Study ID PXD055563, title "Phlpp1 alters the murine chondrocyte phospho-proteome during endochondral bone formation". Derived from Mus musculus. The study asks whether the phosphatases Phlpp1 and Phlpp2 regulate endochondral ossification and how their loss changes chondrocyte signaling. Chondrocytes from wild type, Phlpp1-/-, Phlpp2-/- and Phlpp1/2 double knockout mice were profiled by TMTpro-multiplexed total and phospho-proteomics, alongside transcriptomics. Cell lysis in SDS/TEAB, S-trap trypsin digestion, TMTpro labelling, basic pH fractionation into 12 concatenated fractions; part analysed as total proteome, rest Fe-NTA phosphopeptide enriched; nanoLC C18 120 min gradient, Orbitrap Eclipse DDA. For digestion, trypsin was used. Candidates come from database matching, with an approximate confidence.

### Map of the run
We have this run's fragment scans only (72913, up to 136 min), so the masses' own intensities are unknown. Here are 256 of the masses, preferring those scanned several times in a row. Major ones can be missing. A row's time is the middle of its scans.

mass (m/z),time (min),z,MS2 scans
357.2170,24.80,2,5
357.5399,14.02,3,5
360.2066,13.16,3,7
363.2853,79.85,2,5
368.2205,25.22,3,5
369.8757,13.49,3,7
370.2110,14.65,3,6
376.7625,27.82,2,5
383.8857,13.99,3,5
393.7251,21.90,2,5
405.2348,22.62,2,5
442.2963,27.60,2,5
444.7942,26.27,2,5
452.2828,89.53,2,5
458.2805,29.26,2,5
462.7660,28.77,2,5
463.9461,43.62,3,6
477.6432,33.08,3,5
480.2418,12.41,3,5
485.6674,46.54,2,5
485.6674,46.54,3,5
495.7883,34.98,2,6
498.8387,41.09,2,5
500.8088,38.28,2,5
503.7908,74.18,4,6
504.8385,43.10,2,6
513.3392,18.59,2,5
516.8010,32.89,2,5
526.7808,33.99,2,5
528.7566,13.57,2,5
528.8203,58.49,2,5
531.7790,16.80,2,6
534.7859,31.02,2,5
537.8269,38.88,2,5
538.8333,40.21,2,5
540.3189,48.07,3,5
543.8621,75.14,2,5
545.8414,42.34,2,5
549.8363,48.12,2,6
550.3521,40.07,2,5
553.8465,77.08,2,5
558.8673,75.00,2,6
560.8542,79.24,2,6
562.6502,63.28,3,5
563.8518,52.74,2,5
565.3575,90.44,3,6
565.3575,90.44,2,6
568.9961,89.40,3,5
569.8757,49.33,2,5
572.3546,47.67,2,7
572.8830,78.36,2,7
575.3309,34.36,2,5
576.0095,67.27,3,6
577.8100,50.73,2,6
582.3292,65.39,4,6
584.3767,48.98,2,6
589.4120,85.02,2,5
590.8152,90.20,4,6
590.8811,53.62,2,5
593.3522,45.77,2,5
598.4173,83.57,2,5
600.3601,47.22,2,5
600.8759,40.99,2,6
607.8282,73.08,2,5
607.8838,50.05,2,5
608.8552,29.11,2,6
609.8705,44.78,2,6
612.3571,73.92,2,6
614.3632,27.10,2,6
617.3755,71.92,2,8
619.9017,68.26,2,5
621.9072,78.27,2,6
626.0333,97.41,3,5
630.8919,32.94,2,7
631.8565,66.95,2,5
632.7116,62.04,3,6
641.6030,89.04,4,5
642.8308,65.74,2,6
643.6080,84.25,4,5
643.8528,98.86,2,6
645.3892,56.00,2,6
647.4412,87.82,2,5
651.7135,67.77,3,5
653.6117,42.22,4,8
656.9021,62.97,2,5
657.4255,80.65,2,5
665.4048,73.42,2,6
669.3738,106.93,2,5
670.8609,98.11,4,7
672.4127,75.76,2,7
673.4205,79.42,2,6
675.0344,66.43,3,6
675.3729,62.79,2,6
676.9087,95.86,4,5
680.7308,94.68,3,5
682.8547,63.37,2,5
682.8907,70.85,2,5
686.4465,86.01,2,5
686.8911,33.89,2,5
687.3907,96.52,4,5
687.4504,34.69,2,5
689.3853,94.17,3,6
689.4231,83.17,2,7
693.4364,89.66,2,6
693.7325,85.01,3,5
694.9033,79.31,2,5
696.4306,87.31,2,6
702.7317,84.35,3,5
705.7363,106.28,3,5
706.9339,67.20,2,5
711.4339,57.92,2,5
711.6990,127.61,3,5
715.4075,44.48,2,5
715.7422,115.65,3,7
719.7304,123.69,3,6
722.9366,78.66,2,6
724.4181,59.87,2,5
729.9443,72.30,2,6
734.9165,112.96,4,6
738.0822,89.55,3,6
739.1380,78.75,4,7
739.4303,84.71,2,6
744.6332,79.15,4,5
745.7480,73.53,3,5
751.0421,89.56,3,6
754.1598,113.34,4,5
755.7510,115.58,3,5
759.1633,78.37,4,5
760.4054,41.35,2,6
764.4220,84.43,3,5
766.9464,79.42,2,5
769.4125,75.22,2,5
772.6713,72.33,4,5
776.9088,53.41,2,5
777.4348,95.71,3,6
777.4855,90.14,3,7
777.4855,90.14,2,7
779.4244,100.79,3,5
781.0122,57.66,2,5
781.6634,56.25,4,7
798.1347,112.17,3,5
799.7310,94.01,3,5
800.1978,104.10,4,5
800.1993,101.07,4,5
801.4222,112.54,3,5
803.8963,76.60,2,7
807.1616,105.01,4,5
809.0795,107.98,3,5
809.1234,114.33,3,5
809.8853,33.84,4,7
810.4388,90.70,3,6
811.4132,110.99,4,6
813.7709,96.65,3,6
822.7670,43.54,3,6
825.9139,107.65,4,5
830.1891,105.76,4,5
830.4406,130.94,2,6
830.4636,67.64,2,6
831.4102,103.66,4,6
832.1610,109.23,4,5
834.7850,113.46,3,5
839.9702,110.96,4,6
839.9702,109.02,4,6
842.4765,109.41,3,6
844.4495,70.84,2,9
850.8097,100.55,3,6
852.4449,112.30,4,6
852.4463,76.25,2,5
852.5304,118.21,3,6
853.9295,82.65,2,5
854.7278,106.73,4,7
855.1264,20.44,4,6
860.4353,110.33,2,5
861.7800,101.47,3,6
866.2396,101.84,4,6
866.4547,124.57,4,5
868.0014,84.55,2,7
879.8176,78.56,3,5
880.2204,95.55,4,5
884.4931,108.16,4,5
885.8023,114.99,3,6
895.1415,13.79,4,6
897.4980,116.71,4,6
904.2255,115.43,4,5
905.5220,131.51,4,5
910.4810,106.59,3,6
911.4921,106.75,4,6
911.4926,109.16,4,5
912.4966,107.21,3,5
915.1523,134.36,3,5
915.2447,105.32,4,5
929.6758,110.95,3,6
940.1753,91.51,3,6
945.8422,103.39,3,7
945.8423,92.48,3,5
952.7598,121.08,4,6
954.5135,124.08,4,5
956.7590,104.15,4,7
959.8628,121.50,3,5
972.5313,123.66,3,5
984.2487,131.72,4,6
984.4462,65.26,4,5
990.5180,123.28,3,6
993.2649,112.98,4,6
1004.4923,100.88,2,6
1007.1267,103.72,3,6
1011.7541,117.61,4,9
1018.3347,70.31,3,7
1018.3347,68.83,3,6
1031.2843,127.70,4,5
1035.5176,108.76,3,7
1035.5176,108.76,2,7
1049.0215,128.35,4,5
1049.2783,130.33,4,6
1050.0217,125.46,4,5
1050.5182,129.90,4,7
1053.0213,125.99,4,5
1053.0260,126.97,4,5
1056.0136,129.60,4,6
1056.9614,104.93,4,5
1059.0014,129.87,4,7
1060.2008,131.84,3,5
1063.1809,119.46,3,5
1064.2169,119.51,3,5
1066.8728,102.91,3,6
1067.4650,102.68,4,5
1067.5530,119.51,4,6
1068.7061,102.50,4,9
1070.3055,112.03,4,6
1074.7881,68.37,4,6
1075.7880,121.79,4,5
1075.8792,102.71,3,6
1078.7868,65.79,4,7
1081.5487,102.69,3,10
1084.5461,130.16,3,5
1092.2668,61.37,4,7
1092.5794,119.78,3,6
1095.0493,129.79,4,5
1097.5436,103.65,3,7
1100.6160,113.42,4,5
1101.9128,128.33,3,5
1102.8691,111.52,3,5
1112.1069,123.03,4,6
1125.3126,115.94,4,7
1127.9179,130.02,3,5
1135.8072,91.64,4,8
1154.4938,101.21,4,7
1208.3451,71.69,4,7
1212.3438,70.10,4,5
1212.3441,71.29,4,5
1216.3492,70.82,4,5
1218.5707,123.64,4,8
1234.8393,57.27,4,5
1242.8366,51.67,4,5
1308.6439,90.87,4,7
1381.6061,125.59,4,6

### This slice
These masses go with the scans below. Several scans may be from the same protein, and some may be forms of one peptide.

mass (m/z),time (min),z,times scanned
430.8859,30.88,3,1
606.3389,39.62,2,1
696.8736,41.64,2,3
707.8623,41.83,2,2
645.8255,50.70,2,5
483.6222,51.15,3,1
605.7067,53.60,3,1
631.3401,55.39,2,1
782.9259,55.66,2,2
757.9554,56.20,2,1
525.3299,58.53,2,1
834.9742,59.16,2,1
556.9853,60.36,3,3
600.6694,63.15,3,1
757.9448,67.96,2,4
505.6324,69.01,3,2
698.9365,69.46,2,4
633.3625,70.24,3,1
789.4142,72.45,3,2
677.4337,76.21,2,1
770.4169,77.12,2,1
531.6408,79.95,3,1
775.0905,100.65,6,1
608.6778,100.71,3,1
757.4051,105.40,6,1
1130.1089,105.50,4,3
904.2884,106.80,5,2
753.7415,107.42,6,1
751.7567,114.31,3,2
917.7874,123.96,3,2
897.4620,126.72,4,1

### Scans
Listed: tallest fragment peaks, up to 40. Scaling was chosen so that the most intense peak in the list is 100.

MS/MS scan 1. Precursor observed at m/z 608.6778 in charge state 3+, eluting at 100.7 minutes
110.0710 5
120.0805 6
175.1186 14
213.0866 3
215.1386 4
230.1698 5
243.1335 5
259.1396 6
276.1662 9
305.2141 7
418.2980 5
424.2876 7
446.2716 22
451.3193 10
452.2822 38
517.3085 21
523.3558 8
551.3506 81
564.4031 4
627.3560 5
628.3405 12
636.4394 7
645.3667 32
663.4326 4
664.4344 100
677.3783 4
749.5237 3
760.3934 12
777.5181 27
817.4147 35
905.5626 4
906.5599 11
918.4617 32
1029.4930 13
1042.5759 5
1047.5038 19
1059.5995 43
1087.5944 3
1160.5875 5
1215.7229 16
Best match: [+304.2071]-FVLLETGDQAGITR
Confidence in the match: confident
Alternatives: none close
From: Zinc finger CCCH-type antiviral protein 1 (Zc3hav1, Q3UPF5)
Fragment assignments: imm F at 120.0805 | y(1)+ at 175.1186 | int(IT) at 215.1386 | int(LE) at 243.1335 | y(2)-NH3+ at 259.1396 | y(2)+ at 276.1662 | whole tag at 305.2141 | a(1)+ at 424.2876 | y(4)+ at 446.2716 | b(1)+ at 452.2822 | y(5)+ at 517.3085 | a(2)+ at 523.3558 | b(2)+ at 551.3506 | y(6)-H2O+ at 627.3560 | y(6)-NH3+ at 628.3405 | a(3)+ at 636.4394 | y(6)+ at 645.3667 | b(3)+ at 664.4344 | a(4)+ at 749.5237 | y(7)+ at 760.3934 | b(4)+ at 777.5181 | y(8)+ at 817.4147 | b(5)+ at 906.5599 | y(9)+ at 918.4617 | y(10)-H2O+ at 1029.4930 | y(10)+ at 1047.5038 | y(11)+ at 1160.5875

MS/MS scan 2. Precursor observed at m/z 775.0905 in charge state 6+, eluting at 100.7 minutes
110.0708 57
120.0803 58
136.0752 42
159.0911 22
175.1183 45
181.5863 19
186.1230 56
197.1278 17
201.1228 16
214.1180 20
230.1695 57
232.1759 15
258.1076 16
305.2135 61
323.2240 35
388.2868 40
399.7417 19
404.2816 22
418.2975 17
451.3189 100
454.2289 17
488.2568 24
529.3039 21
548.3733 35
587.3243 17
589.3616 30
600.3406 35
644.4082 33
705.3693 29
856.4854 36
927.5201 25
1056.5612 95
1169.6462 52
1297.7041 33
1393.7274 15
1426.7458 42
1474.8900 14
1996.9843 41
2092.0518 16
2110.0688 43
Best match: K[+304.2071]LHDEEIQELQAQIQEQHVQIDVDVSK[+304.2071]PDLTAALR
Confidence in the match: likely
Alternatives: [+304.2071]-KLHDEEIQELQAQIQEQHVQIDVDVSK[+304.2071]PDLTAALR (unlikely)
The fragments leave the site open.
From: Vimentin (Vim, P20152)
Fragment assignments, taking the likeliest candidate: imm H at 110.0708 | y(1)+ at 175.1183 | whole tag at 305.2135 | b(4)++ at 399.7417 | y(6)+ at 644.4082 | b(9)-NH3++ at 705.3693 | y(8)+ at 856.4854 | b(5)+ at 927.5201 | b(6)+ at 1056.5612 | b(7)+ at 1169.6462 | b(8)+ at 1297.7041 | b(9)+ at 1426.7458 | y(11)+ at 1474.8900

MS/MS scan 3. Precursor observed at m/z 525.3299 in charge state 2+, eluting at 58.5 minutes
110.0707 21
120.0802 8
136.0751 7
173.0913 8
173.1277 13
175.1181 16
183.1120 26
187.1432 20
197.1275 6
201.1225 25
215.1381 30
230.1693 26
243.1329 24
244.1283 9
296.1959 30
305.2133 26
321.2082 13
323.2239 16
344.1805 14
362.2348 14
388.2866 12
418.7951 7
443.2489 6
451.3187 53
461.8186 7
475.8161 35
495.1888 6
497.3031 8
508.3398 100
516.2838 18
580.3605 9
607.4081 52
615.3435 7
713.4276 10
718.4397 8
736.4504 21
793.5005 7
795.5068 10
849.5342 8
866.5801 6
Best match: VTLEVGK[+304.2071]
Confidence in the match: confident
Alternatives: none close
From: Endothelial differentiation-related factor 1 (Edf1, Q9JMG1)
Fragment assignments: a(2)+ at 173.1277 | b(2)-H2O+ at 183.1120 | int(TL-CO) at 187.1432 | int(TL-H2O) at 197.1275 | b(2)+ at 201.1225 | int(TL) at 215.1381 | int(LE) at 243.1329 | b(3)-H2O+ at 296.1959 | whole tag at 305.2133 | int(TLE) at 344.1805 | b(4)+ at 443.2489 | y(1)+ at 451.3187 | y(2)+ at 508.3398 | y(3)+ at 607.4081 | y(4)-H2O+ at 718.4397 | y(4)+ at 736.4504 | y(5)+ at 849.5342

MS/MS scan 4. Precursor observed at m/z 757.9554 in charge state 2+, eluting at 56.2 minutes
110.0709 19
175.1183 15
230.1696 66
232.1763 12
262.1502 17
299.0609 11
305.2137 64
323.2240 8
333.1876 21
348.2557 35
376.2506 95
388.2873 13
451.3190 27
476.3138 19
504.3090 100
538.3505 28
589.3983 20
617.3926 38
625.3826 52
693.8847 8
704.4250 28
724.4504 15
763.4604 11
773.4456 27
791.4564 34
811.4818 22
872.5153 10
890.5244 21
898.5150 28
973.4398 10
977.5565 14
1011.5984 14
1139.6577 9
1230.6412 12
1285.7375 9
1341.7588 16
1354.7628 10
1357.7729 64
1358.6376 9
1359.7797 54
Best match: [+304.2071]-AQLSSVSSK[+304.2071]
Confidence in the match: confident
Alternatives: none close
From: Zinc finger CCCH-type antiviral protein 1 (Zc3hav1, Q3UPF5)
Fragment assignments: whole tag at 305.2137 | a(1)+ at 348.2557 | b(1)+ at 376.2506 | y(1)+ at 451.3190 | a(2)+ at 476.3138 | b(2)+ at 504.3090 | y(2)+ at 538.3505 | a(3)+ at 589.3983 | b(3)+ at 617.3926 | y(3)+ at 625.3826 | b(4)+ at 704.4250 | y(4)+ at 724.4504 | a(5)+ at 763.4604 | b(5)-H2O+ at 773.4456 | b(5)+ at 791.4564 | y(5)+ at 811.4818 | b(6)-H2O+ at 872.5153 | b(6)+ at 890.5244 | y(6)+ at 898.5150 | b(7)+ at 977.5565 | y(7)+ at 1011.5984 | y(8)+ at 1139.6577

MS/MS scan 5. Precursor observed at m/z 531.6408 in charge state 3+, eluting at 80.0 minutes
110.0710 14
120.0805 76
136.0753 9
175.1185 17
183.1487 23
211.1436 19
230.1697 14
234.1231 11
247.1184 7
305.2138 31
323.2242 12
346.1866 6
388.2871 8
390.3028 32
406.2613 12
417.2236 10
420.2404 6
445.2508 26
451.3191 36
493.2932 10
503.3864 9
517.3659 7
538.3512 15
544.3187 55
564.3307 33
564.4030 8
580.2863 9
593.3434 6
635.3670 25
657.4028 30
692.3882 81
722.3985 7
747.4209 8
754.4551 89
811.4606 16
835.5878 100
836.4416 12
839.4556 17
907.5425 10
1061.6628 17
Best match: [+304.2071]-TSAAGFPLVAAQR
Confidence in the match: confident
Alternatives: none close
From: Zinc finger CCCH-type antiviral protein 1 (Zc3hav1, Q3UPF5)
Fragment assignments: imm F at 120.0805 | y(1)+ at 175.1185 | int(PL-CO) at 183.1487 | int(PL) at 211.1436 | whole tag at 305.2138 | b(1)+ at 406.2613 | y(4)+ at 445.2508 | b(2)+ at 493.2932 | y(5)+ at 544.3187 | b(3)+ at 564.3307 | b(4)+ at 635.3670 | y(6)+ at 657.4028 | b(5)+ at 692.3882 | y(7)+ at 754.4551 | a(6)+ at 811.4606 | b(6)+ at 839.4556

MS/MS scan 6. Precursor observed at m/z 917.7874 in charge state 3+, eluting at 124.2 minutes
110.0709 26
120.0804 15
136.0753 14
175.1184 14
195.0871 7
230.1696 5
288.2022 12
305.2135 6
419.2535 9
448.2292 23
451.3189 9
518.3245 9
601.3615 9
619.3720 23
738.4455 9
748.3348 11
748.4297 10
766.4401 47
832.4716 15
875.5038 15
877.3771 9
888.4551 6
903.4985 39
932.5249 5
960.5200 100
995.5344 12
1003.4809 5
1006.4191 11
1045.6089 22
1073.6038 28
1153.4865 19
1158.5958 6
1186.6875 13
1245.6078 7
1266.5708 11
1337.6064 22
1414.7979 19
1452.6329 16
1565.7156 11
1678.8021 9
Best match: [+304.2071]-DLGLEYYVIGESFETSAPWDR
Confidence in the match: possible
Alternatives: none close
From: Alkyldihydroxyacetonephosphate synthase, peroxisomal (Agps, Q8C0I1), if the peptide is right
Fragment assignments: imm F at 120.0804 | imm Y at 136.0753 | y(1)+ at 175.1184 | whole tag at 305.2135 | b(5)+ at 832.4716 | b(6)+ at 995.5344 | b(7)+ at 1158.5958
Another precursor seems to contribute: [+304.2071]-NVTFHGILLDALFEEANDSWR/3 at m/z 917.81, with y(3)+ at 448.2292 | b(2)+ at 518.3245 | b(3)+ at 619.3720 | y(6)+ at 748.3348 | b(4)+ at 766.4401 | y(7)+ at 877.3771 | b(5)+ at 903.4985 | b(6)+ at 960.5200 | y(8)+ at 1006.4191 | b(7)+ at 1073.6038 | y(9)+ at 1153.4865 | b(8)+ at 1186.6875 | y(10)+ at 1266.5708 | y(11)+ at 1337.6064 | b(10)+ at 1414.7979 | y(12)+ at 1452.6329 | y(13)+ at 1565.7156 | y(14)+ at 1678.8021

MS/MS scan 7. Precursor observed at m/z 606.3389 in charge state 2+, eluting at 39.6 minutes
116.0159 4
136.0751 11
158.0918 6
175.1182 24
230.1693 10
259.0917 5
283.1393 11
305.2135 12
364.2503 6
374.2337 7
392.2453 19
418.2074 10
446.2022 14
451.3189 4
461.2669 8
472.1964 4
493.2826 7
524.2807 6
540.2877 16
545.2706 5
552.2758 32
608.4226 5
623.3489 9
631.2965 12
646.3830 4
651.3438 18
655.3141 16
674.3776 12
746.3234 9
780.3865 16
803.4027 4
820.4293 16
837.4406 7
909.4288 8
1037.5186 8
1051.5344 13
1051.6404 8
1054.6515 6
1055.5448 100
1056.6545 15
Best match: [+304.2071]-SPGGAYVTR
Confidence in the match: confident
Alternatives: none close
From: Vimentin (Vim, P20152)
Fragment assignments: imm Y at 136.0751 | y(1)-NH3+ at 158.0918 | y(1)+ at 175.1182 | int(PGGA) at 283.1393 | whole tag at 305.2135 | a(1)+ at 364.2503 | b(1)+ at 392.2453 | int(PGGAY) at 446.2022 | int(PGGAYV) at 545.2706 | a(5)+ at 646.3830 | b(5)+ at 674.3776 | y(8)-NH3+ at 803.4027 | y(8)+ at 820.4293 | b(6)+ at 837.4406

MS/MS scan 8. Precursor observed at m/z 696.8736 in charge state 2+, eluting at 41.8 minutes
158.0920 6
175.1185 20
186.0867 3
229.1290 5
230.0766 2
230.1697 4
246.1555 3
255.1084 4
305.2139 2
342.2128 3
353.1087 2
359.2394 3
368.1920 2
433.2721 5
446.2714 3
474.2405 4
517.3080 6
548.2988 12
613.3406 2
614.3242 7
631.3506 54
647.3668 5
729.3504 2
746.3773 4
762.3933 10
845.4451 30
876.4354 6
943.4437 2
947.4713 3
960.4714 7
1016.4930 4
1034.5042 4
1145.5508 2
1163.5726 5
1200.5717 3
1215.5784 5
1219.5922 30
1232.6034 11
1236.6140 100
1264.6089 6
Best match: [+304.2071]-QDVDNASLAR
Confidence in the match: confident
Alternatives: none close
From: Vimentin (Vim, P20152)
Fragment assignments: y(1)-NH3+ at 158.0920 | y(1)+ at 175.1185 | int(NA) at 186.0867 | y(2)-NH3+ at 229.1290 | int(DN) at 230.0766 | y(2)+ at 246.1555 | whole tag at 305.2139 | y(3)-NH3+ at 342.2128 | y(3)+ at 359.2394 | b(1)+ at 433.2721 | y(4)+ at 446.2714 | y(5)+ at 517.3080 | b(2)+ at 548.2988 | y(6)-H2O+ at 613.3406 | y(6)-NH3+ at 614.3242 | y(6)+ at 631.3506 | b(3)+ at 647.3668 | y(7)-NH3+ at 729.3504 | y(7)+ at 746.3773 | b(4)+ at 762.3933 | y(8)+ at 845.4451 | b(5)+ at 876.4354 | y(9)-NH3+ at 943.4437 | b(6)+ at 947.4713 | y(9)+ at 960.4714 | b(7)-H2O+ at 1016.4930 | b(7)+ at 1034.5042

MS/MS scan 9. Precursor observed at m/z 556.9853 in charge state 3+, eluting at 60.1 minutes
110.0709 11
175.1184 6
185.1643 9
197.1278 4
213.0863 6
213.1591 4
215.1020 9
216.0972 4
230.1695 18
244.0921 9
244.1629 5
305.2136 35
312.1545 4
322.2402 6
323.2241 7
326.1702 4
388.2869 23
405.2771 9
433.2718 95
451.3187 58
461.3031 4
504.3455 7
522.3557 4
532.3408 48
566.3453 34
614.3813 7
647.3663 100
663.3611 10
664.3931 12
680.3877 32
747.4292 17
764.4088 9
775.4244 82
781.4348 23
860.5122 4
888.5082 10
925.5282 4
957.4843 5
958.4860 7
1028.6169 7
Best match: [+304.2071]-QVDQLTNDK[+304.2071]
Confidence in the match: confident
Alternatives: none close
From: Vimentin (Vim, P20152)
Fragment assignments: int(VD) at 215.1020 | int(TN) at 216.0972 | int(DQ) at 244.0921 | whole tag at 305.2136 | a(1)+ at 405.2771 | b(1)+ at 433.2718 | y(1)+ at 451.3187 | a(2)+ at 504.3455 | b(2)+ at 532.3408 | y(2)+ at 566.3453 | b(3)+ at 647.3663 | y(3)-NH3+ at 663.3611 | y(3)+ at 680.3877 | a(4)+ at 747.4292 | y(4)-NH3+ at 764.4088 | b(4)+ at 775.4244 | y(4)+ at 781.4348 | a(5)+ at 860.5122 | b(5)+ at 888.5082

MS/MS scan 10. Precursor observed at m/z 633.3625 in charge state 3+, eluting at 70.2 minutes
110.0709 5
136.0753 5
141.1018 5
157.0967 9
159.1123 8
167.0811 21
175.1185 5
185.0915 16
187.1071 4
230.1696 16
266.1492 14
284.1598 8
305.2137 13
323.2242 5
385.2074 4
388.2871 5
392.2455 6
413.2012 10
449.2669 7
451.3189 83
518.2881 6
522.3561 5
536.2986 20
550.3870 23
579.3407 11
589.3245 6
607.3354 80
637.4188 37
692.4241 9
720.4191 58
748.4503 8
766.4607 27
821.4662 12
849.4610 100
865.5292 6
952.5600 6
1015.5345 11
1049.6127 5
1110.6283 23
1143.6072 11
Best match: [+304.2071]-SGSALEPSVESVK[+304.2071]
Confidence in the match: confident
Alternatives: none close
From: Protein phosphatase 1B (Ppm1b, P36993)
Fragment assignments: int(PS-CO) at 157.0967 | int(SV-CO) at 159.1123 | int(PS-H2O) at 167.0811 | int(PS) at 185.0915 | int(SV) at 187.1071 | int(PSV-H2O) at 266.1492 | int(PSV) at 284.1598 | whole tag at 305.2137 | b(1)+ at 392.2455 | int(EPSV) at 413.2012 | b(2)+ at 449.2669 | y(1)+ at 451.3189 | b(3)-H2O+ at 518.2881 | b(3)+ at 536.2986 | y(2)+ at 550.3870 | a(4)+ at 579.3407 | b(4)-H2O+ at 589.3245 | b(4)+ at 607.3354 | y(3)+ at 637.4188 | a(5)+ at 692.4241 | b(5)+ at 720.4191 | y(4)-H2O+ at 748.4503 | y(4)+ at 766.4607 | a(6)+ at 821.4662 | b(6)+ at 849.4610 | y(5)+ at 865.5292 | y(6)+ at 952.5600 | b(8)-H2O+ at 1015.5345 | y(7)+ at 1049.6127

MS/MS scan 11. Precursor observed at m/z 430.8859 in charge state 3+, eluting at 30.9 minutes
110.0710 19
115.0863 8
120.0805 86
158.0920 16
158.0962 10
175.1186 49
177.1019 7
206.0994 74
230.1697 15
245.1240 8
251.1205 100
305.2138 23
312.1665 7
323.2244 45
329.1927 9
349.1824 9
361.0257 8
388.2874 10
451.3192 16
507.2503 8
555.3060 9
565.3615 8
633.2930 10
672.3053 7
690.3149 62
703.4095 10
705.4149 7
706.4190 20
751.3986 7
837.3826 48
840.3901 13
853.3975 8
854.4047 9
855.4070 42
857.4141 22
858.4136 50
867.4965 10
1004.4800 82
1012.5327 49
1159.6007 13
Best match: [+304.2071]-MFGGSGTSSR
Confidence in the match: probable
Alternatives: none close
From: Vimentin (Vim, P20152)
Fragment assignments: imm F at 120.0805 | y(1)-NH3+ at 158.0920 | y(1)+ at 175.1186 | y(2)-NH3+ at 245.1240 | whole tag at 305.2138 | y(3)+ at 349.1824 | y(5)+ at 507.2503 | y(7)-H2O+ at 633.2930 | y(8)-H2O+ at 690.3149 | y(9)-H2O+ at 837.3826 | y(9)+ at 855.4070

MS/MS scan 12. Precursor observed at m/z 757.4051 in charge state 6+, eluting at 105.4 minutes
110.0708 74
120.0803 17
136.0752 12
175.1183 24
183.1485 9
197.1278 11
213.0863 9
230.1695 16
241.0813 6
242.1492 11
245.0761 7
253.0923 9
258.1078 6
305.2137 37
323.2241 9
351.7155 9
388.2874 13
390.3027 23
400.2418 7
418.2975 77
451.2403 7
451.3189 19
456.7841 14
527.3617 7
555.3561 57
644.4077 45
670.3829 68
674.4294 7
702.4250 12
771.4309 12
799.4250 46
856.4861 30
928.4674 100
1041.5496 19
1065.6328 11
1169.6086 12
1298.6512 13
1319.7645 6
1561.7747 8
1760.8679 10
Best match: [+304.2071]-LHDEEIQELQAQIQEQHVQIDVDVSK[+304.2071]PDLTAALR plus a sodium ion in place of a proton (+21.982 Da), site not determined
Confidence in the match: possible
Alternatives: none close
From: Vimentin (Vim, P20152), if the peptide is right
Fragment assignments: imm H at 110.0708 | y(1)+ at 175.1183 | int(PD) at 213.0863 | int(IQ) at 242.1492 | int(DE) at 245.0761 | int(HD) at 253.0923 | int(QE) at 258.1078 | whole tag at 305.2137 | a(1)+ at 390.3027 | b(1)+ at 418.2975 | a(2)+ at 527.3617 | b(2)+ at 555.3561 | y(6)+ at 644.4077 | b(3)+ at 670.3829 | a(4)+ at 771.4309 | b(4)+ at 799.4250 | y(8)+ at 856.4861 | b(5)+ at 928.4674 | b(6)+ at 1041.5496 | b(7)+ at 1169.6086 | b(10)+ at 1561.7747 | b(12)+ at 1760.8679

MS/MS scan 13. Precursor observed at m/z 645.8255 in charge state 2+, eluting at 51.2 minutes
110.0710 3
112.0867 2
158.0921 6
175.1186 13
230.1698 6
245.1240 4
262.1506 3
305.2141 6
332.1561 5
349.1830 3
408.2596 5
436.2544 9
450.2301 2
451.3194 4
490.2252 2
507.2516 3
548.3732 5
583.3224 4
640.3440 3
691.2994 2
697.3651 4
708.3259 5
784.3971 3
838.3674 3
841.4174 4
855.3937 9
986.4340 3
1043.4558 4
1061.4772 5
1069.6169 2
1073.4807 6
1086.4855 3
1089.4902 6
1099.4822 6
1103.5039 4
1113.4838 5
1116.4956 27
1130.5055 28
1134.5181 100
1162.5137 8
Same neutral mass as scan 11, at another charge, but 20 min later. Recurring here: that scan's y(1)+, y(3)+, y(5)+ and y(9)+.
Best match: [+304.2071]-MFGGSGTSSR
Confidence in the match: confident
Alternatives: none close
From: Vimentin (Vim, P20152)
Fragment assignments: imm R-NH3 at 112.0867 | y(1)-NH3+ at 158.0921 | y(1)+ at 175.1186 | y(2)-NH3+ at 245.1240 | y(2)+ at 262.1506 | whole tag at 305.2141 | y(3)-NH3+ at 332.1561 | y(3)+ at 349.1830 | a(1)+ at 408.2596 | b(1)+ at 436.2544 | y(4)+ at 450.2301 | y(5)-NH3+ at 490.2252 | y(5)+ at 507.2516 | b(2)+ at 583.3224 | b(3)+ at 640.3440 | y(8)-NH3+ at 691.2994 | b(4)+ at 697.3651 | y(8)+ at 708.3259 | b(5)+ at 784.3971 | y(9)-NH3+ at 838.3674 | b(6)+ at 841.4174 | y(9)+ at 855.3937

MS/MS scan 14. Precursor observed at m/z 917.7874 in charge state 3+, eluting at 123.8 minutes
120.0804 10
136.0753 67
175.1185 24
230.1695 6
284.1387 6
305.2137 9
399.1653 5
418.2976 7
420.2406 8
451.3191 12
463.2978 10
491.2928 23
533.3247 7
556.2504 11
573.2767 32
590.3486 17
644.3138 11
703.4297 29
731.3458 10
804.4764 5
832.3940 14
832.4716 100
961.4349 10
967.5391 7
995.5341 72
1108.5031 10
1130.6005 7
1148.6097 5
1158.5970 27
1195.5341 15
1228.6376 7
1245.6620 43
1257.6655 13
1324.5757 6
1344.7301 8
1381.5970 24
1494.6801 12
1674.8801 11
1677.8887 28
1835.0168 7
Best match: [+304.2071]-DLGLEYYVIGESFETSAPWDR
Confidence in the match: confident
Alternatives: none close
From: Alkyldihydroxyacetonephosphate synthase, peroxisomal (Agps, Q8C0I1)
Fragment assignments: imm F at 120.0804 | imm Y at 136.0753 | y(1)+ at 175.1185 | int(PW) at 284.1387 | whole tag at 305.2137 | int(PWD) at 399.1653 | b(1)+ at 420.2406 | b(2)+ at 533.3247 | y(4)-NH3+ at 556.2504 | y(4)+ at 573.2767 | b(3)+ at 590.3486 | y(5)+ at 644.3138 | b(4)+ at 703.4297 | y(6)+ at 731.3458 | a(5)+ at 804.4764 | y(7)+ at 832.3940 | b(5)+ at 832.4716 | y(8)+ at 961.4349 | a(6)+ at 967.5391 | b(6)+ at 995.5341 | y(9)+ at 1108.5031 | a(7)+ at 1130.6005 | b(7)+ at 1158.5970 | y(10)+ at 1195.5341 | b(8)+ at 1257.6655 | y(11)+ at 1324.5757 | y(12)+ at 1381.5970 | y(13)+ at 1494.6801

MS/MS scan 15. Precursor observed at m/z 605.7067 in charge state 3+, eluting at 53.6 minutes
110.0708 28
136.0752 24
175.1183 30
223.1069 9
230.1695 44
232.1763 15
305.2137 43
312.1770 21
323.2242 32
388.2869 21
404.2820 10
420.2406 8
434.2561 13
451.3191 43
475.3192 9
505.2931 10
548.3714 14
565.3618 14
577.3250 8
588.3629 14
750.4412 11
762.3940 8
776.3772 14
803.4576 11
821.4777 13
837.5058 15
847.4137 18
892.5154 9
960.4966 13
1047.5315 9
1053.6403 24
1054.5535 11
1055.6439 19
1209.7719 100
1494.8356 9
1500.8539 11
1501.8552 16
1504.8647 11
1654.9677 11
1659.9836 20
Best match: [+304.2071]-K[+304.2071]WAAGQNK[+304.2071]
Confidence in the match: probable
Alternatives: none close
From: Endothelial differentiation-related factor 1 (Edf1, Q9JMG1)
Fragment assignments: whole tag at 305.2137 | y(1)+ at 451.3191 | y(2)+ at 565.3618 | y(4)+ at 750.4412 | y(5)+ at 821.4777 | y(6)+ at 892.5154

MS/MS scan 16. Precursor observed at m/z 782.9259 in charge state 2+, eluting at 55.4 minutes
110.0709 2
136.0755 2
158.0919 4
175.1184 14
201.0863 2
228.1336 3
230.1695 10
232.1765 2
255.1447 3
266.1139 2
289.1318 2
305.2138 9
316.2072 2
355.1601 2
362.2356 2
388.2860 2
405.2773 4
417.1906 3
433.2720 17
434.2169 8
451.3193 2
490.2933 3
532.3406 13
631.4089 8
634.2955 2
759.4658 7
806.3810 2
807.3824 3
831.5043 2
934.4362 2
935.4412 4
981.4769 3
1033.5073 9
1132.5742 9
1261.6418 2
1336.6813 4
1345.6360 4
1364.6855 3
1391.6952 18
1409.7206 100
Best match: [+304.2071]-QVVQATAEQMR
Confidence in the match: confident
Alternatives: none close
From: Ubiquitin-associated protein 2 (Ubap2, Q91VX2)
Fragment assignments: y(1)-NH3+ at 158.0919 | y(1)+ at 175.1184 | y(2)-NH3+ at 289.1318 | whole tag at 305.2138 | a(1)+ at 405.2773 | y(3)-NH3+ at 417.1906 | b(1)+ at 433.2720 | y(3)+ at 434.2169 | b(2)+ at 532.3406 | b(3)+ at 631.4089 | y(5)+ at 634.2955 | b(4)+ at 759.4658 | y(7)+ at 806.3810 | y(8)+ at 934.4362 | y(9)+ at 1033.5073 | y(10)+ at 1132.5742

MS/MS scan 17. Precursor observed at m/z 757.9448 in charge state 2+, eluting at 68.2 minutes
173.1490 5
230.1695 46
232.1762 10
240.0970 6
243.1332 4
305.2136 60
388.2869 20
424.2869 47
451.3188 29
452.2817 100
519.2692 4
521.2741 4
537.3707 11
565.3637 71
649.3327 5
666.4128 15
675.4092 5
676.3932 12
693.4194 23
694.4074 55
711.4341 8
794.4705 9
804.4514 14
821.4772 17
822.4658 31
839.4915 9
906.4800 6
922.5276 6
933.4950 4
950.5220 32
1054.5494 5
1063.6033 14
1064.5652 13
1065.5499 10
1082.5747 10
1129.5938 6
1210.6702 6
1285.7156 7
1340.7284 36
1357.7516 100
Best match: [+304.2071]-FLEQQNK[+304.2071]
Confidence in the match: confident
Alternatives: none close
From: Vimentin (Vim, P20152) (or a close relative)
Fragment assignments: int(LE) at 243.1332 | whole tag at 305.2136 | a(1)+ at 424.2869 | y(1)+ at 451.3188 | b(1)+ at 452.2817 | a(2)+ at 537.3707 | b(2)+ at 565.3637 | a(3)+ at 666.4128 | y(3)-H2O+ at 675.4092 | b(3)-H2O+ at 676.3932 | y(3)+ at 693.4194 | b(3)+ at 694.4074 | a(4)+ at 794.4705 | b(4)-H2O+ at 804.4514 | y(4)+ at 821.4772 | b(4)+ at 822.4658 | a(5)+ at 922.5276 | b(5)-NH3+ at 933.4950 | b(5)+ at 950.5220 | y(6)+ at 1063.6033 | b(6)+ at 1064.5652

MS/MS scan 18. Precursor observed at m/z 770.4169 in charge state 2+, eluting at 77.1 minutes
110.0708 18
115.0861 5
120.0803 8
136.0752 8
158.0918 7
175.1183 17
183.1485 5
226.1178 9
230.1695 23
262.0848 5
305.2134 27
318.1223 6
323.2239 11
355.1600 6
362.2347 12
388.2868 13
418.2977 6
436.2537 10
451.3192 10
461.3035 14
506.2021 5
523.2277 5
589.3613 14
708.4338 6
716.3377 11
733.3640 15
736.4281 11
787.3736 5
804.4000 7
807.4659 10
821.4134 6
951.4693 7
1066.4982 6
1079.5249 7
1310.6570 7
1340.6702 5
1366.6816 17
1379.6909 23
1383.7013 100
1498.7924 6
Best match: [+304.2071]-GVQFAPLSTC[+57.0215]R
Confidence in the match: confident
Alternatives: none close
From: Alkyldihydroxyacetonephosphate synthase, peroxisomal (Agps, Q8C0I1)
Fragment assignments: imm F at 120.0803 | y(1)-NH3+ at 158.0918 | y(1)+ at 175.1183 | whole tag at 305.2134 | y(2)-NH3+ at 318.1223 | b(1)+ at 362.2347 | b(2)+ at 461.3035 | y(4)-NH3+ at 506.2021 | y(4)+ at 523.2277 | b(3)+ at 589.3613 | a(4)+ at 708.4338 | y(6)-NH3+ at 716.3377 | y(6)+ at 733.3640 | b(4)+ at 736.4281 | y(7)-NH3+ at 787.3736 | y(7)+ at 804.4000 | b(5)+ at 807.4659 | y(8)+ at 951.4693 | y(9)+ at 1079.5249

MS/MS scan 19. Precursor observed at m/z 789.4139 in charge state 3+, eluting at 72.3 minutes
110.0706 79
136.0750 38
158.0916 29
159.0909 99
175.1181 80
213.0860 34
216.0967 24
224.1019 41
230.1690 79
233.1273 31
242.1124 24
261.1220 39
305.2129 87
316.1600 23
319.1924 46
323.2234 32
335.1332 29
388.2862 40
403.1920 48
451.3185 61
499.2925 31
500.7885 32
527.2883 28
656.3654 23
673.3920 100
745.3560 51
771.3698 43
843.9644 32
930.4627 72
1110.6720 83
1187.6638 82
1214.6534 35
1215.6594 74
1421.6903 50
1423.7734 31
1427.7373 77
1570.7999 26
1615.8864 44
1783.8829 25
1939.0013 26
Best match: [+304.2071]-SQASK[+304.2071]PTYGSAPYWTN
Confidence in the match: possible
Alternatives: none close
From: Ubiquitin-associated protein 2 (Ubap2, Q91VX2), if the peptide is right
Fragment assignments: imm Y at 136.0750 | imm W at 159.0909 | y(2)-H2O+ at 216.0967 | whole tag at 305.2129 | b(11)++ at 843.9644 | b(5)+ at 1110.6720 | b(10)+ at 1615.8864

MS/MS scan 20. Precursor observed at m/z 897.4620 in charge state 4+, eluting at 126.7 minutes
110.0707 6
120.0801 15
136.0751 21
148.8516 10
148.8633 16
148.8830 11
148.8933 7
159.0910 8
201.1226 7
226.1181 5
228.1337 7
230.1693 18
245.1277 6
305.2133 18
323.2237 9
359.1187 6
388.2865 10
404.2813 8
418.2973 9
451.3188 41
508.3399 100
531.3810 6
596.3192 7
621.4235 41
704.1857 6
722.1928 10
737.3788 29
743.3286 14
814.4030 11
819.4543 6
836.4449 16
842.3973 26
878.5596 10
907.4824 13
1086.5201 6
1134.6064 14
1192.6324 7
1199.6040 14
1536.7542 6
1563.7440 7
Best match: NEDIDRVPFLNSYIDGVTMEEATVSGILGK[+304.2071]
Confidence in the match: probable
Alternatives: none close
From: Zinc finger CCCH-type antiviral protein 1 (Zc3hav1, Q3UPF5)
Fragment assignments: imm F at 120.0801 | imm Y at 136.0751 | int(VT) at 201.1226 | int(LN) at 228.1337 | int(PF) at 245.1277 | whole tag at 305.2133 | b(3)+ at 359.1187 | y(1)+ at 451.3188 | y(2)+ at 508.3399 | y(3)+ at 621.4235 | b(6)+ at 743.3286 | a(7)+ at 814.4030 | b(7)+ at 842.3973 | y(6)+ at 878.5596 | b(9)+ at 1086.5201 | b(10)+ at 1199.6040 | b(13)+ at 1563.7440

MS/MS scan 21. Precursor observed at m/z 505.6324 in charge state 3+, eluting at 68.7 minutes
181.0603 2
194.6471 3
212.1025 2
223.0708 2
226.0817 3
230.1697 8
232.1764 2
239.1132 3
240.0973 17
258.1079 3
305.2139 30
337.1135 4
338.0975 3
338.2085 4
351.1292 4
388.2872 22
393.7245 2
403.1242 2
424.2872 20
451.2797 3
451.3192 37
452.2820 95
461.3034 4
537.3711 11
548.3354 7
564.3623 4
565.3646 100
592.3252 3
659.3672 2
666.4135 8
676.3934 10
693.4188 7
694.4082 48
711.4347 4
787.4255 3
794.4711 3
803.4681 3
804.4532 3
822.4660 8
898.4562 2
Same neutral mass as scan 17, at another charge. Recurring here: scan 17's b(1)+, b(2)+, b(3)+, b(4)+, y(1)+ and y(3)+.
Best match: [+304.2071]-FLEQQNK[+304.2071]
Confidence in the match: confident
Alternatives: none close
From: Vimentin (Vim, P20152) (or a close relative)
Fragment assignments: int(EQ-H2O) at 240.0973 | int(EQ) at 258.1079 | whole tag at 305.2139 | a(1)+ at 424.2872 | y(1)+ at 451.3192 | b(1)+ at 452.2820 | a(2)+ at 537.3711 | y(2)-NH3+ at 548.3354 | b(2)+ at 565.3646 | a(3)+ at 666.4135 | b(3)-H2O+ at 676.3934 | y(3)+ at 693.4188 | b(3)+ at 694.4082 | a(4)+ at 794.4711 | y(4)-H2O+ at 803.4681 | b(4)-H2O+ at 804.4532 | b(4)+ at 822.4660

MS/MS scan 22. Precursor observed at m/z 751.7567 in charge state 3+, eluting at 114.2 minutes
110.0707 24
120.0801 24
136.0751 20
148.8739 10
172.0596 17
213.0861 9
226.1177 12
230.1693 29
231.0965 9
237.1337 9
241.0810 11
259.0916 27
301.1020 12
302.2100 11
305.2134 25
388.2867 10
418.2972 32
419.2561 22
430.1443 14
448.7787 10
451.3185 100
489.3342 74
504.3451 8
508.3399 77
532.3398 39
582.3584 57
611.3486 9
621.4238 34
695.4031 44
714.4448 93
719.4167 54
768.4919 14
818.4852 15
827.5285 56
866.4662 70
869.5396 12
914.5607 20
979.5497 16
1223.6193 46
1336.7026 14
Best match: [+304.2071]-NIYGNIEDLVVHMK[+304.2071]
Confidence in the match: confident
Alternatives: none close
From: Alkyldihydroxyacetonephosphate synthase, peroxisomal (Agps, Q8C0I1)
Fragment assignments: imm H at 110.0707 | imm Y at 136.0751 | int(VH) at 237.1337 | whole tag at 305.2134 | b(1)+ at 419.2561 | y(1)+ at 451.3185 | a(2)+ at 504.3451 | b(2)+ at 532.3398 | y(2)+ at 582.3584 | b(3)+ at 695.4031 | y(3)+ at 719.4167 | y(4)+ at 818.4852 | b(5)+ at 866.4662 | b(6)+ at 979.5497 | b(8)+ at 1223.6193 | b(9)+ at 1336.7026

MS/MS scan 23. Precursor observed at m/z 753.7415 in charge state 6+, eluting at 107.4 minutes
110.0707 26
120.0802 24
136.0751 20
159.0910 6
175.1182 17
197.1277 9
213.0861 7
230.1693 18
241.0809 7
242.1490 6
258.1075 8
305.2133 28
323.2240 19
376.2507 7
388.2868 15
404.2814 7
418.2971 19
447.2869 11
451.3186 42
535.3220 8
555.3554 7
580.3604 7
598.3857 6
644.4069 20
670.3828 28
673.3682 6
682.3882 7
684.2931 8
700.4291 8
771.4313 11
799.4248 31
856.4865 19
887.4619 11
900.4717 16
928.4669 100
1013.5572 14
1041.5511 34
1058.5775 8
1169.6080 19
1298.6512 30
Best match: [+304.2071]-LHDEEIQELQAQIQEQHVQIDVDVSK[+304.2071]PDLTAALR
Confidence in the match: probable
Alternatives: none close
From: Vimentin (Vim, P20152)
Fragment assignments: imm H at 110.0707 | y(1)+ at 175.1182 | int(PD) at 213.0861 | int(IQ) at 242.1490 | int(QE) at 258.1075 | whole tag at 305.2133 | b(1)+ at 418.2971 | b(2)+ at 555.3554 | y(6)+ at 644.4069 | b(3)+ at 670.3828 | y(16)+++ at 682.3882 | a(4)+ at 771.4313 | b(4)+ at 799.4248 | y(8)+ at 856.4865 | a(5)+ at 900.4717 | b(5)+ at 928.4669 | a(6)+ at 1013.5572 | b(6)+ at 1041.5511 | b(7)+ at 1169.6080 | b(8)+ at 1298.6512

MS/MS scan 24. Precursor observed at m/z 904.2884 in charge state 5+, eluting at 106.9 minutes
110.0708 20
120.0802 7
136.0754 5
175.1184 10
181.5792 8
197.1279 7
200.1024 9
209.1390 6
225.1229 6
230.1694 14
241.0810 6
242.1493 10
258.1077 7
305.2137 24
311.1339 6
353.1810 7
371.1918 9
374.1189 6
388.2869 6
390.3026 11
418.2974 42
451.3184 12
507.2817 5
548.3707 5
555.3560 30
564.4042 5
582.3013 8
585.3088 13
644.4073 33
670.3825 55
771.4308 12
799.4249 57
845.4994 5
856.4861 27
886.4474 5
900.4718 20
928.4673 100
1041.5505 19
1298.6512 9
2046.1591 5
The same neutral mass as scan 23, in a different charge state and at about the same time. Shared peaks include scan 23's b(3)+, b(4)+, b(5)+, b(6)+, b(8)+, y(1)+, y(6)+ and y(8)+.
Best match: [+304.2071]-LHDEEIQELQAQIQEQHVQIDVDVSK[+304.2071]PDLTAALR
Confidence in the match: probable
Alternatives: none close
From: Vimentin (Vim, P20152)
Fragment assignments: imm H at 110.0708 | y(1)+ at 175.1184 | int(QA) at 200.1024 | int(IQ) at 242.1493 | int(QE) at 258.1077 | whole tag at 305.2137 | int(EIQ-H2O) at 353.1810 | int(EIQ) at 371.1918 | int(DEE) at 374.1189 | a(1)+ at 390.3026 | b(1)+ at 418.2974 | b(2)+ at 555.3560 | b(7)++ at 585.3088 | y(6)+ at 644.4073 | b(3)+ at 670.3825 | a(4)+ at 771.4308 | b(4)+ at 799.4249 | y(8)+ at 856.4861 | a(5)+ at 900.4718 | b(5)+ at 928.4673 | b(6)+ at 1041.5505 | b(8)+ at 1298.6512

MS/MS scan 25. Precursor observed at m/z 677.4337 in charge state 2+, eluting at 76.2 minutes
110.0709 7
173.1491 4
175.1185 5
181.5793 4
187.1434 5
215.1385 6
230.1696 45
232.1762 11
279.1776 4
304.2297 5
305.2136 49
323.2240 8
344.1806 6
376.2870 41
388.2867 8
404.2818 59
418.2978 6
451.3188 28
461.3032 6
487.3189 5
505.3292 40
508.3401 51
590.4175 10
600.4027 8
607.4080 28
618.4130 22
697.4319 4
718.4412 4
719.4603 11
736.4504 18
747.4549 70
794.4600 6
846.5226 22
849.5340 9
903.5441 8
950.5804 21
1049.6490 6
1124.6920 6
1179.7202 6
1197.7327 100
Relative to scan 3, this peptide measures about 304.21 Da heavier. The peaks in common include scan 3's y(1)+, y(2)+, y(3)+, y(4)+ and y(5)+. Moved by the same mass: that scan's b(2)+ to 505.3292, b(4)+ to 747.4549.
Best match: [+304.2071]-VTLEVGK[+304.2071]
Confidence in the match: confident
Alternatives: none close
From: Endothelial differentiation-related factor 1 (Edf1, Q9JMG1)
Fragment assignments: int(TL-CO) at 187.1434 | int(TL) at 215.1385 | whole tag at 305.2136 | int(TLE) at 344.1806 | a(1)+ at 376.2870 | b(1)+ at 404.2818 | y(1)+ at 451.3188 | b(2)-H2O+ at 487.3189 | b(2)+ at 505.3292 | y(2)+ at 508.3401 | a(3)+ at 590.4175 | b(3)-H2O+ at 600.4027 | y(3)+ at 607.4080 | b(3)+ at 618.4130 | y(4)-H2O+ at 718.4412 | a(4)+ at 719.4603 | y(4)+ at 736.4504 | b(4)+ at 747.4549 | b(5)+ at 846.5226 | y(5)+ at 849.5340 | b(6)+ at 903.5441 | y(6)+ at 950.5804

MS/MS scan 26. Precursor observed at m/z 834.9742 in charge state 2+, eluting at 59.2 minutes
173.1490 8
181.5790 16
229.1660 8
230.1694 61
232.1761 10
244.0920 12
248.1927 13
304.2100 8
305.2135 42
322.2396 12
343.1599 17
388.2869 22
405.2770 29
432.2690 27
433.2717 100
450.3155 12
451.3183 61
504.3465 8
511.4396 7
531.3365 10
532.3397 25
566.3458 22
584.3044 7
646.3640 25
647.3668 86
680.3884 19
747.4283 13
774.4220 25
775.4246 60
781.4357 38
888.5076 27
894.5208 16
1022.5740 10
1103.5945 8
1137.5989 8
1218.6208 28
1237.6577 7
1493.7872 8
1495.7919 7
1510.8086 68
Same neutral mass as scan 9, at another charge. Recurring here: that scan's b(2)+, b(3)+, b(4)+, b(5)+, y(1)+, y(2)+, y(3)+ and y(4)+.
Best match: [+304.2071]-QVDQLTNDK[+304.2071]
Confidence in the match: confident
Alternatives: none close
From: Vimentin (Vim, P20152)
Fragment assignments: int(DQ) at 244.0920 | whole tag at 305.2135 | int(VDQ) at 343.1599 | a(1)+ at 405.2770 | b(1)+ at 433.2717 | y(1)+ at 451.3183 | a(2)+ at 504.3465 | b(2)+ at 532.3397 | y(2)+ at 566.3458 | b(3)+ at 647.3668 | y(3)+ at 680.3884 | a(4)+ at 747.4283 | b(4)+ at 775.4246 | y(4)+ at 781.4357 | b(5)+ at 888.5076 | y(5)+ at 894.5208 | y(6)+ at 1022.5740 | b(7)+ at 1103.5945 | y(7)+ at 1137.5989 | b(8)+ at 1218.6208

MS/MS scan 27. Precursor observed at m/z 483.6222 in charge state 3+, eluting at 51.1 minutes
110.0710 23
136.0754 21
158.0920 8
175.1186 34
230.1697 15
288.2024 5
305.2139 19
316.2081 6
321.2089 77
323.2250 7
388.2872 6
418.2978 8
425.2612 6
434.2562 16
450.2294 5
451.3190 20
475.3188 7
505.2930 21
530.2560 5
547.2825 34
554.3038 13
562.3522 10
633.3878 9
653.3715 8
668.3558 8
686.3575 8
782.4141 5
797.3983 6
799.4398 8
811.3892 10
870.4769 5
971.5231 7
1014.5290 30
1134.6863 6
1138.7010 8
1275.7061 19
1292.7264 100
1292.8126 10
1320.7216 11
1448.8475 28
Best match: [+304.2071]-LGSALRPSTSR
Confidence in the match: confident
Alternatives: none close
From: Vimentin (Vim, P20152)
Fragment assignments: y(1)-NH3+ at 158.0920 | y(1)+ at 175.1186 | whole tag at 305.2139 | b(1)+ at 418.2978 | y(4)+ at 450.2294 | b(2)+ at 475.3188 | y(5)-NH3+ at 530.2560 | y(5)+ at 547.2825 | b(3)+ at 562.3522 | b(4)+ at 633.3878 | y(6)-NH3+ at 686.3575 | y(7)-NH3+ at 799.4398 | y(8)-NH3+ at 870.4769 | y(10)-NH3+ at 1014.5290 | precursor+ at 1448.8475

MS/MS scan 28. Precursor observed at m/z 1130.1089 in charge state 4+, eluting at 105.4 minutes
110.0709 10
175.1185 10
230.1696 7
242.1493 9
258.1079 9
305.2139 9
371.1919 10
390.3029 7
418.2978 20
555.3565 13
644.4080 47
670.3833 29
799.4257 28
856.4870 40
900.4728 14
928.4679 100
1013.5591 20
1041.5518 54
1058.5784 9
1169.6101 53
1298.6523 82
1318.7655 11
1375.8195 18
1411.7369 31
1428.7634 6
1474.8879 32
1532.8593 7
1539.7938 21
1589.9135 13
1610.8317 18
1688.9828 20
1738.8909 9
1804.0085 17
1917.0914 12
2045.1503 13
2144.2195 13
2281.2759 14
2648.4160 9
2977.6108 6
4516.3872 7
The same neutral mass as scan 24, in a different charge state. Recurring here: scan 24's b(3)+, b(4)+, b(5)+, b(6)+, b(8)+, y(1)+, y(6)+ and y(8)+.
Best match: [+304.2071]-LHDEEIQELQAQIQEQHVQIDVDVSK[+304.2071]PDLTAALR
Confidence in the match: confident
Alternatives: none close
From: Vimentin (Vim, P20152)
Fragment assignments: imm H at 110.0709 | y(1)+ at 175.1185 | int(IQ) at 242.1493 | int(QE) at 258.1079 | whole tag at 305.2139 | int(EIQ) at 371.1919 | a(1)+ at 390.3029 | b(1)+ at 418.2978 | b(2)+ at 555.3565 | y(6)+ at 644.4080 | b(3)+ at 670.3833 | b(4)+ at 799.4257 | y(8)+ at 856.4870 | a(5)+ at 900.4728 | b(5)+ at 928.4679 | a(6)+ at 1013.5591 | b(6)+ at 1041.5518 | b(7)+ at 1169.6101 | b(8)+ at 1298.6523 | y(10)+ at 1375.8195 | b(9)+ at 1411.7369 | y(11)+ at 1474.8879 | b(10)+ at 1539.7938 | y(12)+ at 1589.9135 | b(11)+ at 1610.8317 | y(13)+ at 1688.9828 | b(12)+ at 1738.8909 | y(14)+ at 1804.0085 | y(15)+ at 1917.0914 | y(16)+ at 2045.1503 | y(17)+ at 2144.2195 | y(18)+ at 2281.2759 | y(21)-H2O+ at 2648.4160

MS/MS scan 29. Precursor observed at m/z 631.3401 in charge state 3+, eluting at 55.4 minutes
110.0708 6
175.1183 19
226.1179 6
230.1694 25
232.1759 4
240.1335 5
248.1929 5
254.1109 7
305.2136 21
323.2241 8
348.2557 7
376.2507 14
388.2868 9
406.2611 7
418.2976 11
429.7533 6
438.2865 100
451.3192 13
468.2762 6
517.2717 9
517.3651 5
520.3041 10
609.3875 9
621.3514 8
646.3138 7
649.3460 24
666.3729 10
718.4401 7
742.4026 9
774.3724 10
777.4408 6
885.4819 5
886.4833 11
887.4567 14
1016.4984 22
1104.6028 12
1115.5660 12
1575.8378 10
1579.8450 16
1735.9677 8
Best match: TNEK[+304.2071]VELQELNDR
Confidence in the match: confident
Alternatives: none close
From: Vimentin (Vim, P20152) (or a close relative)
Fragment assignments: y(1)+ at 175.1183 | whole tag at 305.2136 | b(5)-H2O++ at 429.7533 | y(4)+ at 517.2717 | y(5)+ at 646.3138 | y(6)+ at 774.3724 | b(4)+ at 777.4408 | y(7)+ at 887.4567 | y(8)+ at 1016.4984 | y(9)+ at 1115.5660

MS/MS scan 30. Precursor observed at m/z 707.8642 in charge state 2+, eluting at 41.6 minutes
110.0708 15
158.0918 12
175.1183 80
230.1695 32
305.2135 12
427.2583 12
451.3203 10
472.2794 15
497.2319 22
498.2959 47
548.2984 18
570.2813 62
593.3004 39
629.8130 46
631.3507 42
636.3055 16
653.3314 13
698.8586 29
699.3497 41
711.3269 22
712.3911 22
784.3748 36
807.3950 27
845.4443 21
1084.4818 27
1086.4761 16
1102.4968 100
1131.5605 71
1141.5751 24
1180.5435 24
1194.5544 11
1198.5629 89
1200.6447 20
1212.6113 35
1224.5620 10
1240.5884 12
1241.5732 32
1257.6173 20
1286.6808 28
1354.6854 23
Best match: [+304.2071]-QDVDNASLAR plus a sodium ion in place of a proton (+21.982 Da), site not determined
Confidence in the match: possible
Alternatives: none close
From: Vimentin (Vim, P20152), if the peptide is right
Fragment assignments: y(1)-NH3+ at 158.0918 | y(1)+ at 175.1183 | whole tag at 305.2135 | b(2)+ at 570.2813 | y(6)+ at 631.3507 | precursor-H2O++ at 698.8586 | precursor-NH3++ at 699.3497 | b(4)+ at 784.3748 | y(8)+ at 845.4443

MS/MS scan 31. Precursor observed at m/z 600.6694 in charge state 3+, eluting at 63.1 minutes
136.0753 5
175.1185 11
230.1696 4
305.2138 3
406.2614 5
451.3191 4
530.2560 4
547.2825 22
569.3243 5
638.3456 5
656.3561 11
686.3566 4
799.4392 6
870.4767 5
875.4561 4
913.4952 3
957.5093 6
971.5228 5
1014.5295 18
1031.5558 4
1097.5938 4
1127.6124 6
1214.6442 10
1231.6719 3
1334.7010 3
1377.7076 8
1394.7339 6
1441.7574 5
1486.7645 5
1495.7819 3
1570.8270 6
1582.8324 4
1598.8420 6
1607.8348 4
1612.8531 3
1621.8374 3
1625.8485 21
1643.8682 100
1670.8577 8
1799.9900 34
Compared with scan 27, this peptide measures about 351.14 Da heavier. The peaks in common include scan 27's y(1)+ and y(5)+. Shifted by that mass: that scan's b(3)+ to 913.4952 (b(6)+ here).
Best match: [+304.2071]-TYSLGSALRPSTSR
Confidence in the match: confident
Alternatives: none close
From: Vimentin (Vim, P20152)
Fragment assignments: imm Y at 136.0753 | y(1)+ at 175.1185 | whole tag at 305.2138 | b(1)+ at 406.2614 | y(5)-NH3+ at 530.2560 | y(5)+ at 547.2825 | b(2)+ at 569.3243 | b(3)-H2O+ at 638.3456 | b(3)+ at 656.3561 | y(6)-NH3+ at 686.3566 | y(7)-NH3+ at 799.4392 | y(8)-NH3+ at 870.4767 | b(6)+ at 913.4952 | y(9)-NH3+ at 957.5093 | y(10)-NH3+ at 1014.5295 | y(10)+ at 1031.5558 | y(11)-NH3+ at 1127.6124 | y(12)-NH3+ at 1214.6442 | y(12)+ at 1231.6719 | y(13)-NH3+ at 1377.7076 | y(13)+ at 1394.7339 | precursor+ at 1799.9900

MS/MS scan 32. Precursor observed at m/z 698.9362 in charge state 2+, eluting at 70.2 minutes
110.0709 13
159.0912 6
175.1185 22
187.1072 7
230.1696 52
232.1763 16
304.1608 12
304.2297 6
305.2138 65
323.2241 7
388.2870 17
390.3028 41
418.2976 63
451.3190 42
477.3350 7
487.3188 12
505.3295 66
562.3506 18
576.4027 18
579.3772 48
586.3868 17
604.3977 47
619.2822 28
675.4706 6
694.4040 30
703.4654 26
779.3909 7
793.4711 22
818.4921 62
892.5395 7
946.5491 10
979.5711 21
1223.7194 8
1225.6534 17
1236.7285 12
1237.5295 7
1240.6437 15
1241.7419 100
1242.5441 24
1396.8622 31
Best match: [+304.2071]-LSVVDQK[+304.2071]
Confidence in the match: confident
Alternatives: none close
From: Something about silencing protein 10 (Utp3, Q9JI13)
Fragment assignments: int(SV) at 187.1072 | whole tag at 305.2138 | a(1)+ at 390.3028 | b(1)+ at 418.2976 | y(1)+ at 451.3190 | a(2)+ at 477.3350 | b(2)-H2O+ at 487.3188 | b(2)+ at 505.3295 | y(2)-NH3+ at 562.3506 | a(3)+ at 576.4027 | y(2)+ at 579.3772 | b(3)-H2O+ at 586.3868 | b(3)+ at 604.3977 | a(4)+ at 675.4706 | y(3)+ at 694.4040 | b(4)+ at 703.4654 | y(4)+ at 793.4711 | b(5)+ at 818.4921 | y(5)+ at 892.5395 | b(6)+ at 946.5491 | y(6)+ at 979.5711 | precursor+ at 1396.8622

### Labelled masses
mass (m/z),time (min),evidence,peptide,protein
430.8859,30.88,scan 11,[+304.2071]-MFGGSGTSSR,Vim
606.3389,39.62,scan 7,[+304.2071]-SPGGAYVTR,Vim
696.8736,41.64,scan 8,[+304.2071]-QDVDNASLAR,Vim
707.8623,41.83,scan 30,[+304.2071]-QDVDNASLAR + a sodium ion in place of a proton (+21.982 Da) (site open) (only a guess),"Vim, if the peptide is right"
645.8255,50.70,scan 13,[+304.2071]-MFGGSGTSSR,Vim
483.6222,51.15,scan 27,[+304.2071]-LGSALRPSTSR,Vim
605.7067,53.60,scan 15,[+304.2071]-K[+304.2071]WAAGQNK[+304.2071],Edf1
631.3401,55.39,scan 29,TNEK[+304.2071]VELQELNDR,Vim (or a close relative)
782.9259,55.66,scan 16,[+304.2071]-QVVQATAEQMR,Ubap2
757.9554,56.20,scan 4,[+304.2071]-AQLSSVSSK[+304.2071],Zc3hav1
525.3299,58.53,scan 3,VTLEVGK[+304.2071],Edf1
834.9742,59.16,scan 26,[+304.2071]-QVDQLTNDK[+304.2071],Vim
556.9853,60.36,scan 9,[+304.2071]-QVDQLTNDK[+304.2071],Vim
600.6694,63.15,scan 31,[+304.2071]-TYSLGSALRPSTSR,Vim
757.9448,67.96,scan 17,[+304.2071]-FLEQQNK[+304.2071],Vim (or a close relative)
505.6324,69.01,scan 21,[+304.2071]-FLEQQNK[+304.2071],Vim (or a close relative)
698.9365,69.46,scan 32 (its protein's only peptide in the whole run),[+304.2071]-LSVVDQK[+304.2071],Utp3 (rests on one peptide)
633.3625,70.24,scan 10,[+304.2071]-SGSALEPSVESVK[+304.2071],Ppm1b
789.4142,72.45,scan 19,[+304.2071]-SQASK[+304.2071]PTYGSAPYWTN (uncertain),"Ubap2, if the peptide is right"
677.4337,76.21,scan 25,[+304.2071]-VTLEVGK[+304.2071],Edf1
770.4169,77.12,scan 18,[+304.2071]-GVQFAPLSTC[+57.0215]R,Agps
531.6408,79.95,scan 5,[+304.2071]-TSAAGFPLVAAQR,Zc3hav1
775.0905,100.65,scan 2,K[+304.2071]LHDEEIQELQAQIQEQHVQIDVDVSK[+304.2071]PDLTAALR (site uncertain),Vim
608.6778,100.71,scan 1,[+304.2071]-FVLLETGDQAGITR,Zc3hav1
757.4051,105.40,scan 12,"[+304.2071]-LHDEEIQELQAQIQEQHVQIDVDVSK[+304.2071]PDLTAALR, carrying a sodium ion in place of a proton (+21.982 Da) at an undetermined site (only a guess)","Vim, if the peptide is right"
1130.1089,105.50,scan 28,[+304.2071]-LHDEEIQELQAQIQEQHVQIDVDVSK[+304.2071]PDLTAALR,Vim
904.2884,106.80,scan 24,[+304.2071]-LHDEEIQELQAQIQEQHVQIDVDVSK[+304.2071]PDLTAALR,Vim
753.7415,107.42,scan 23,[+304.2071]-LHDEEIQELQAQIQEQHVQIDVDVSK[+304.2071]PDLTAALR,Vim
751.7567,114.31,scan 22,[+304.2071]-NIYGNIEDLVVHMK[+304.2071],Agps
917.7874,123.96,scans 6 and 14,[+304.2071]-DLGLEYYVIGESFETSAPWDR,Agps
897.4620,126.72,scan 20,NEDIDRVPFLNSYIDGVTMEEATVSGILGK[+304.2071],Zc3hav1

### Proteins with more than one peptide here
- Scans 1, 4, 5 and 20: 4 peptides of Zinc finger CCCH-type antiviral protein 1 (Zc3hav1, Q3UPF5). These scans cover residues 49-62, 303-311, 349-361 and 383-412 of its 946 residues.
- Scans 2, 7, 8, 9, 11, 13, 17, 21, 23, 24, 26, 27, 28, 29 and 31: 10 peptides of Vimentin (Vim, P20152). These scans cover residues 14-23, 37-50, 56-64, 101-113, 123-129, 160-168, 208-217 and 236-270 of its 466 residues. 2 of the peptides could also come from a close relative. Scans 12 and 30 may belong here too.
- Scans 3, 15 and 25: 2 peptides of Endothelial differentiation-related factor 1 (Edf1, Q9JMG1). These scans cover residues 43-50 and 73-79 of its 148 residues.
- Scans 14, 18 and 22: 3 peptides of Alkyldihydroxyacetonephosphate synthase, peroxisomal (Agps, Q8C0I1). These scans cover residues 311-324, 503-523 and 543-553 of its 645 residues. Scan 6 may belong here too.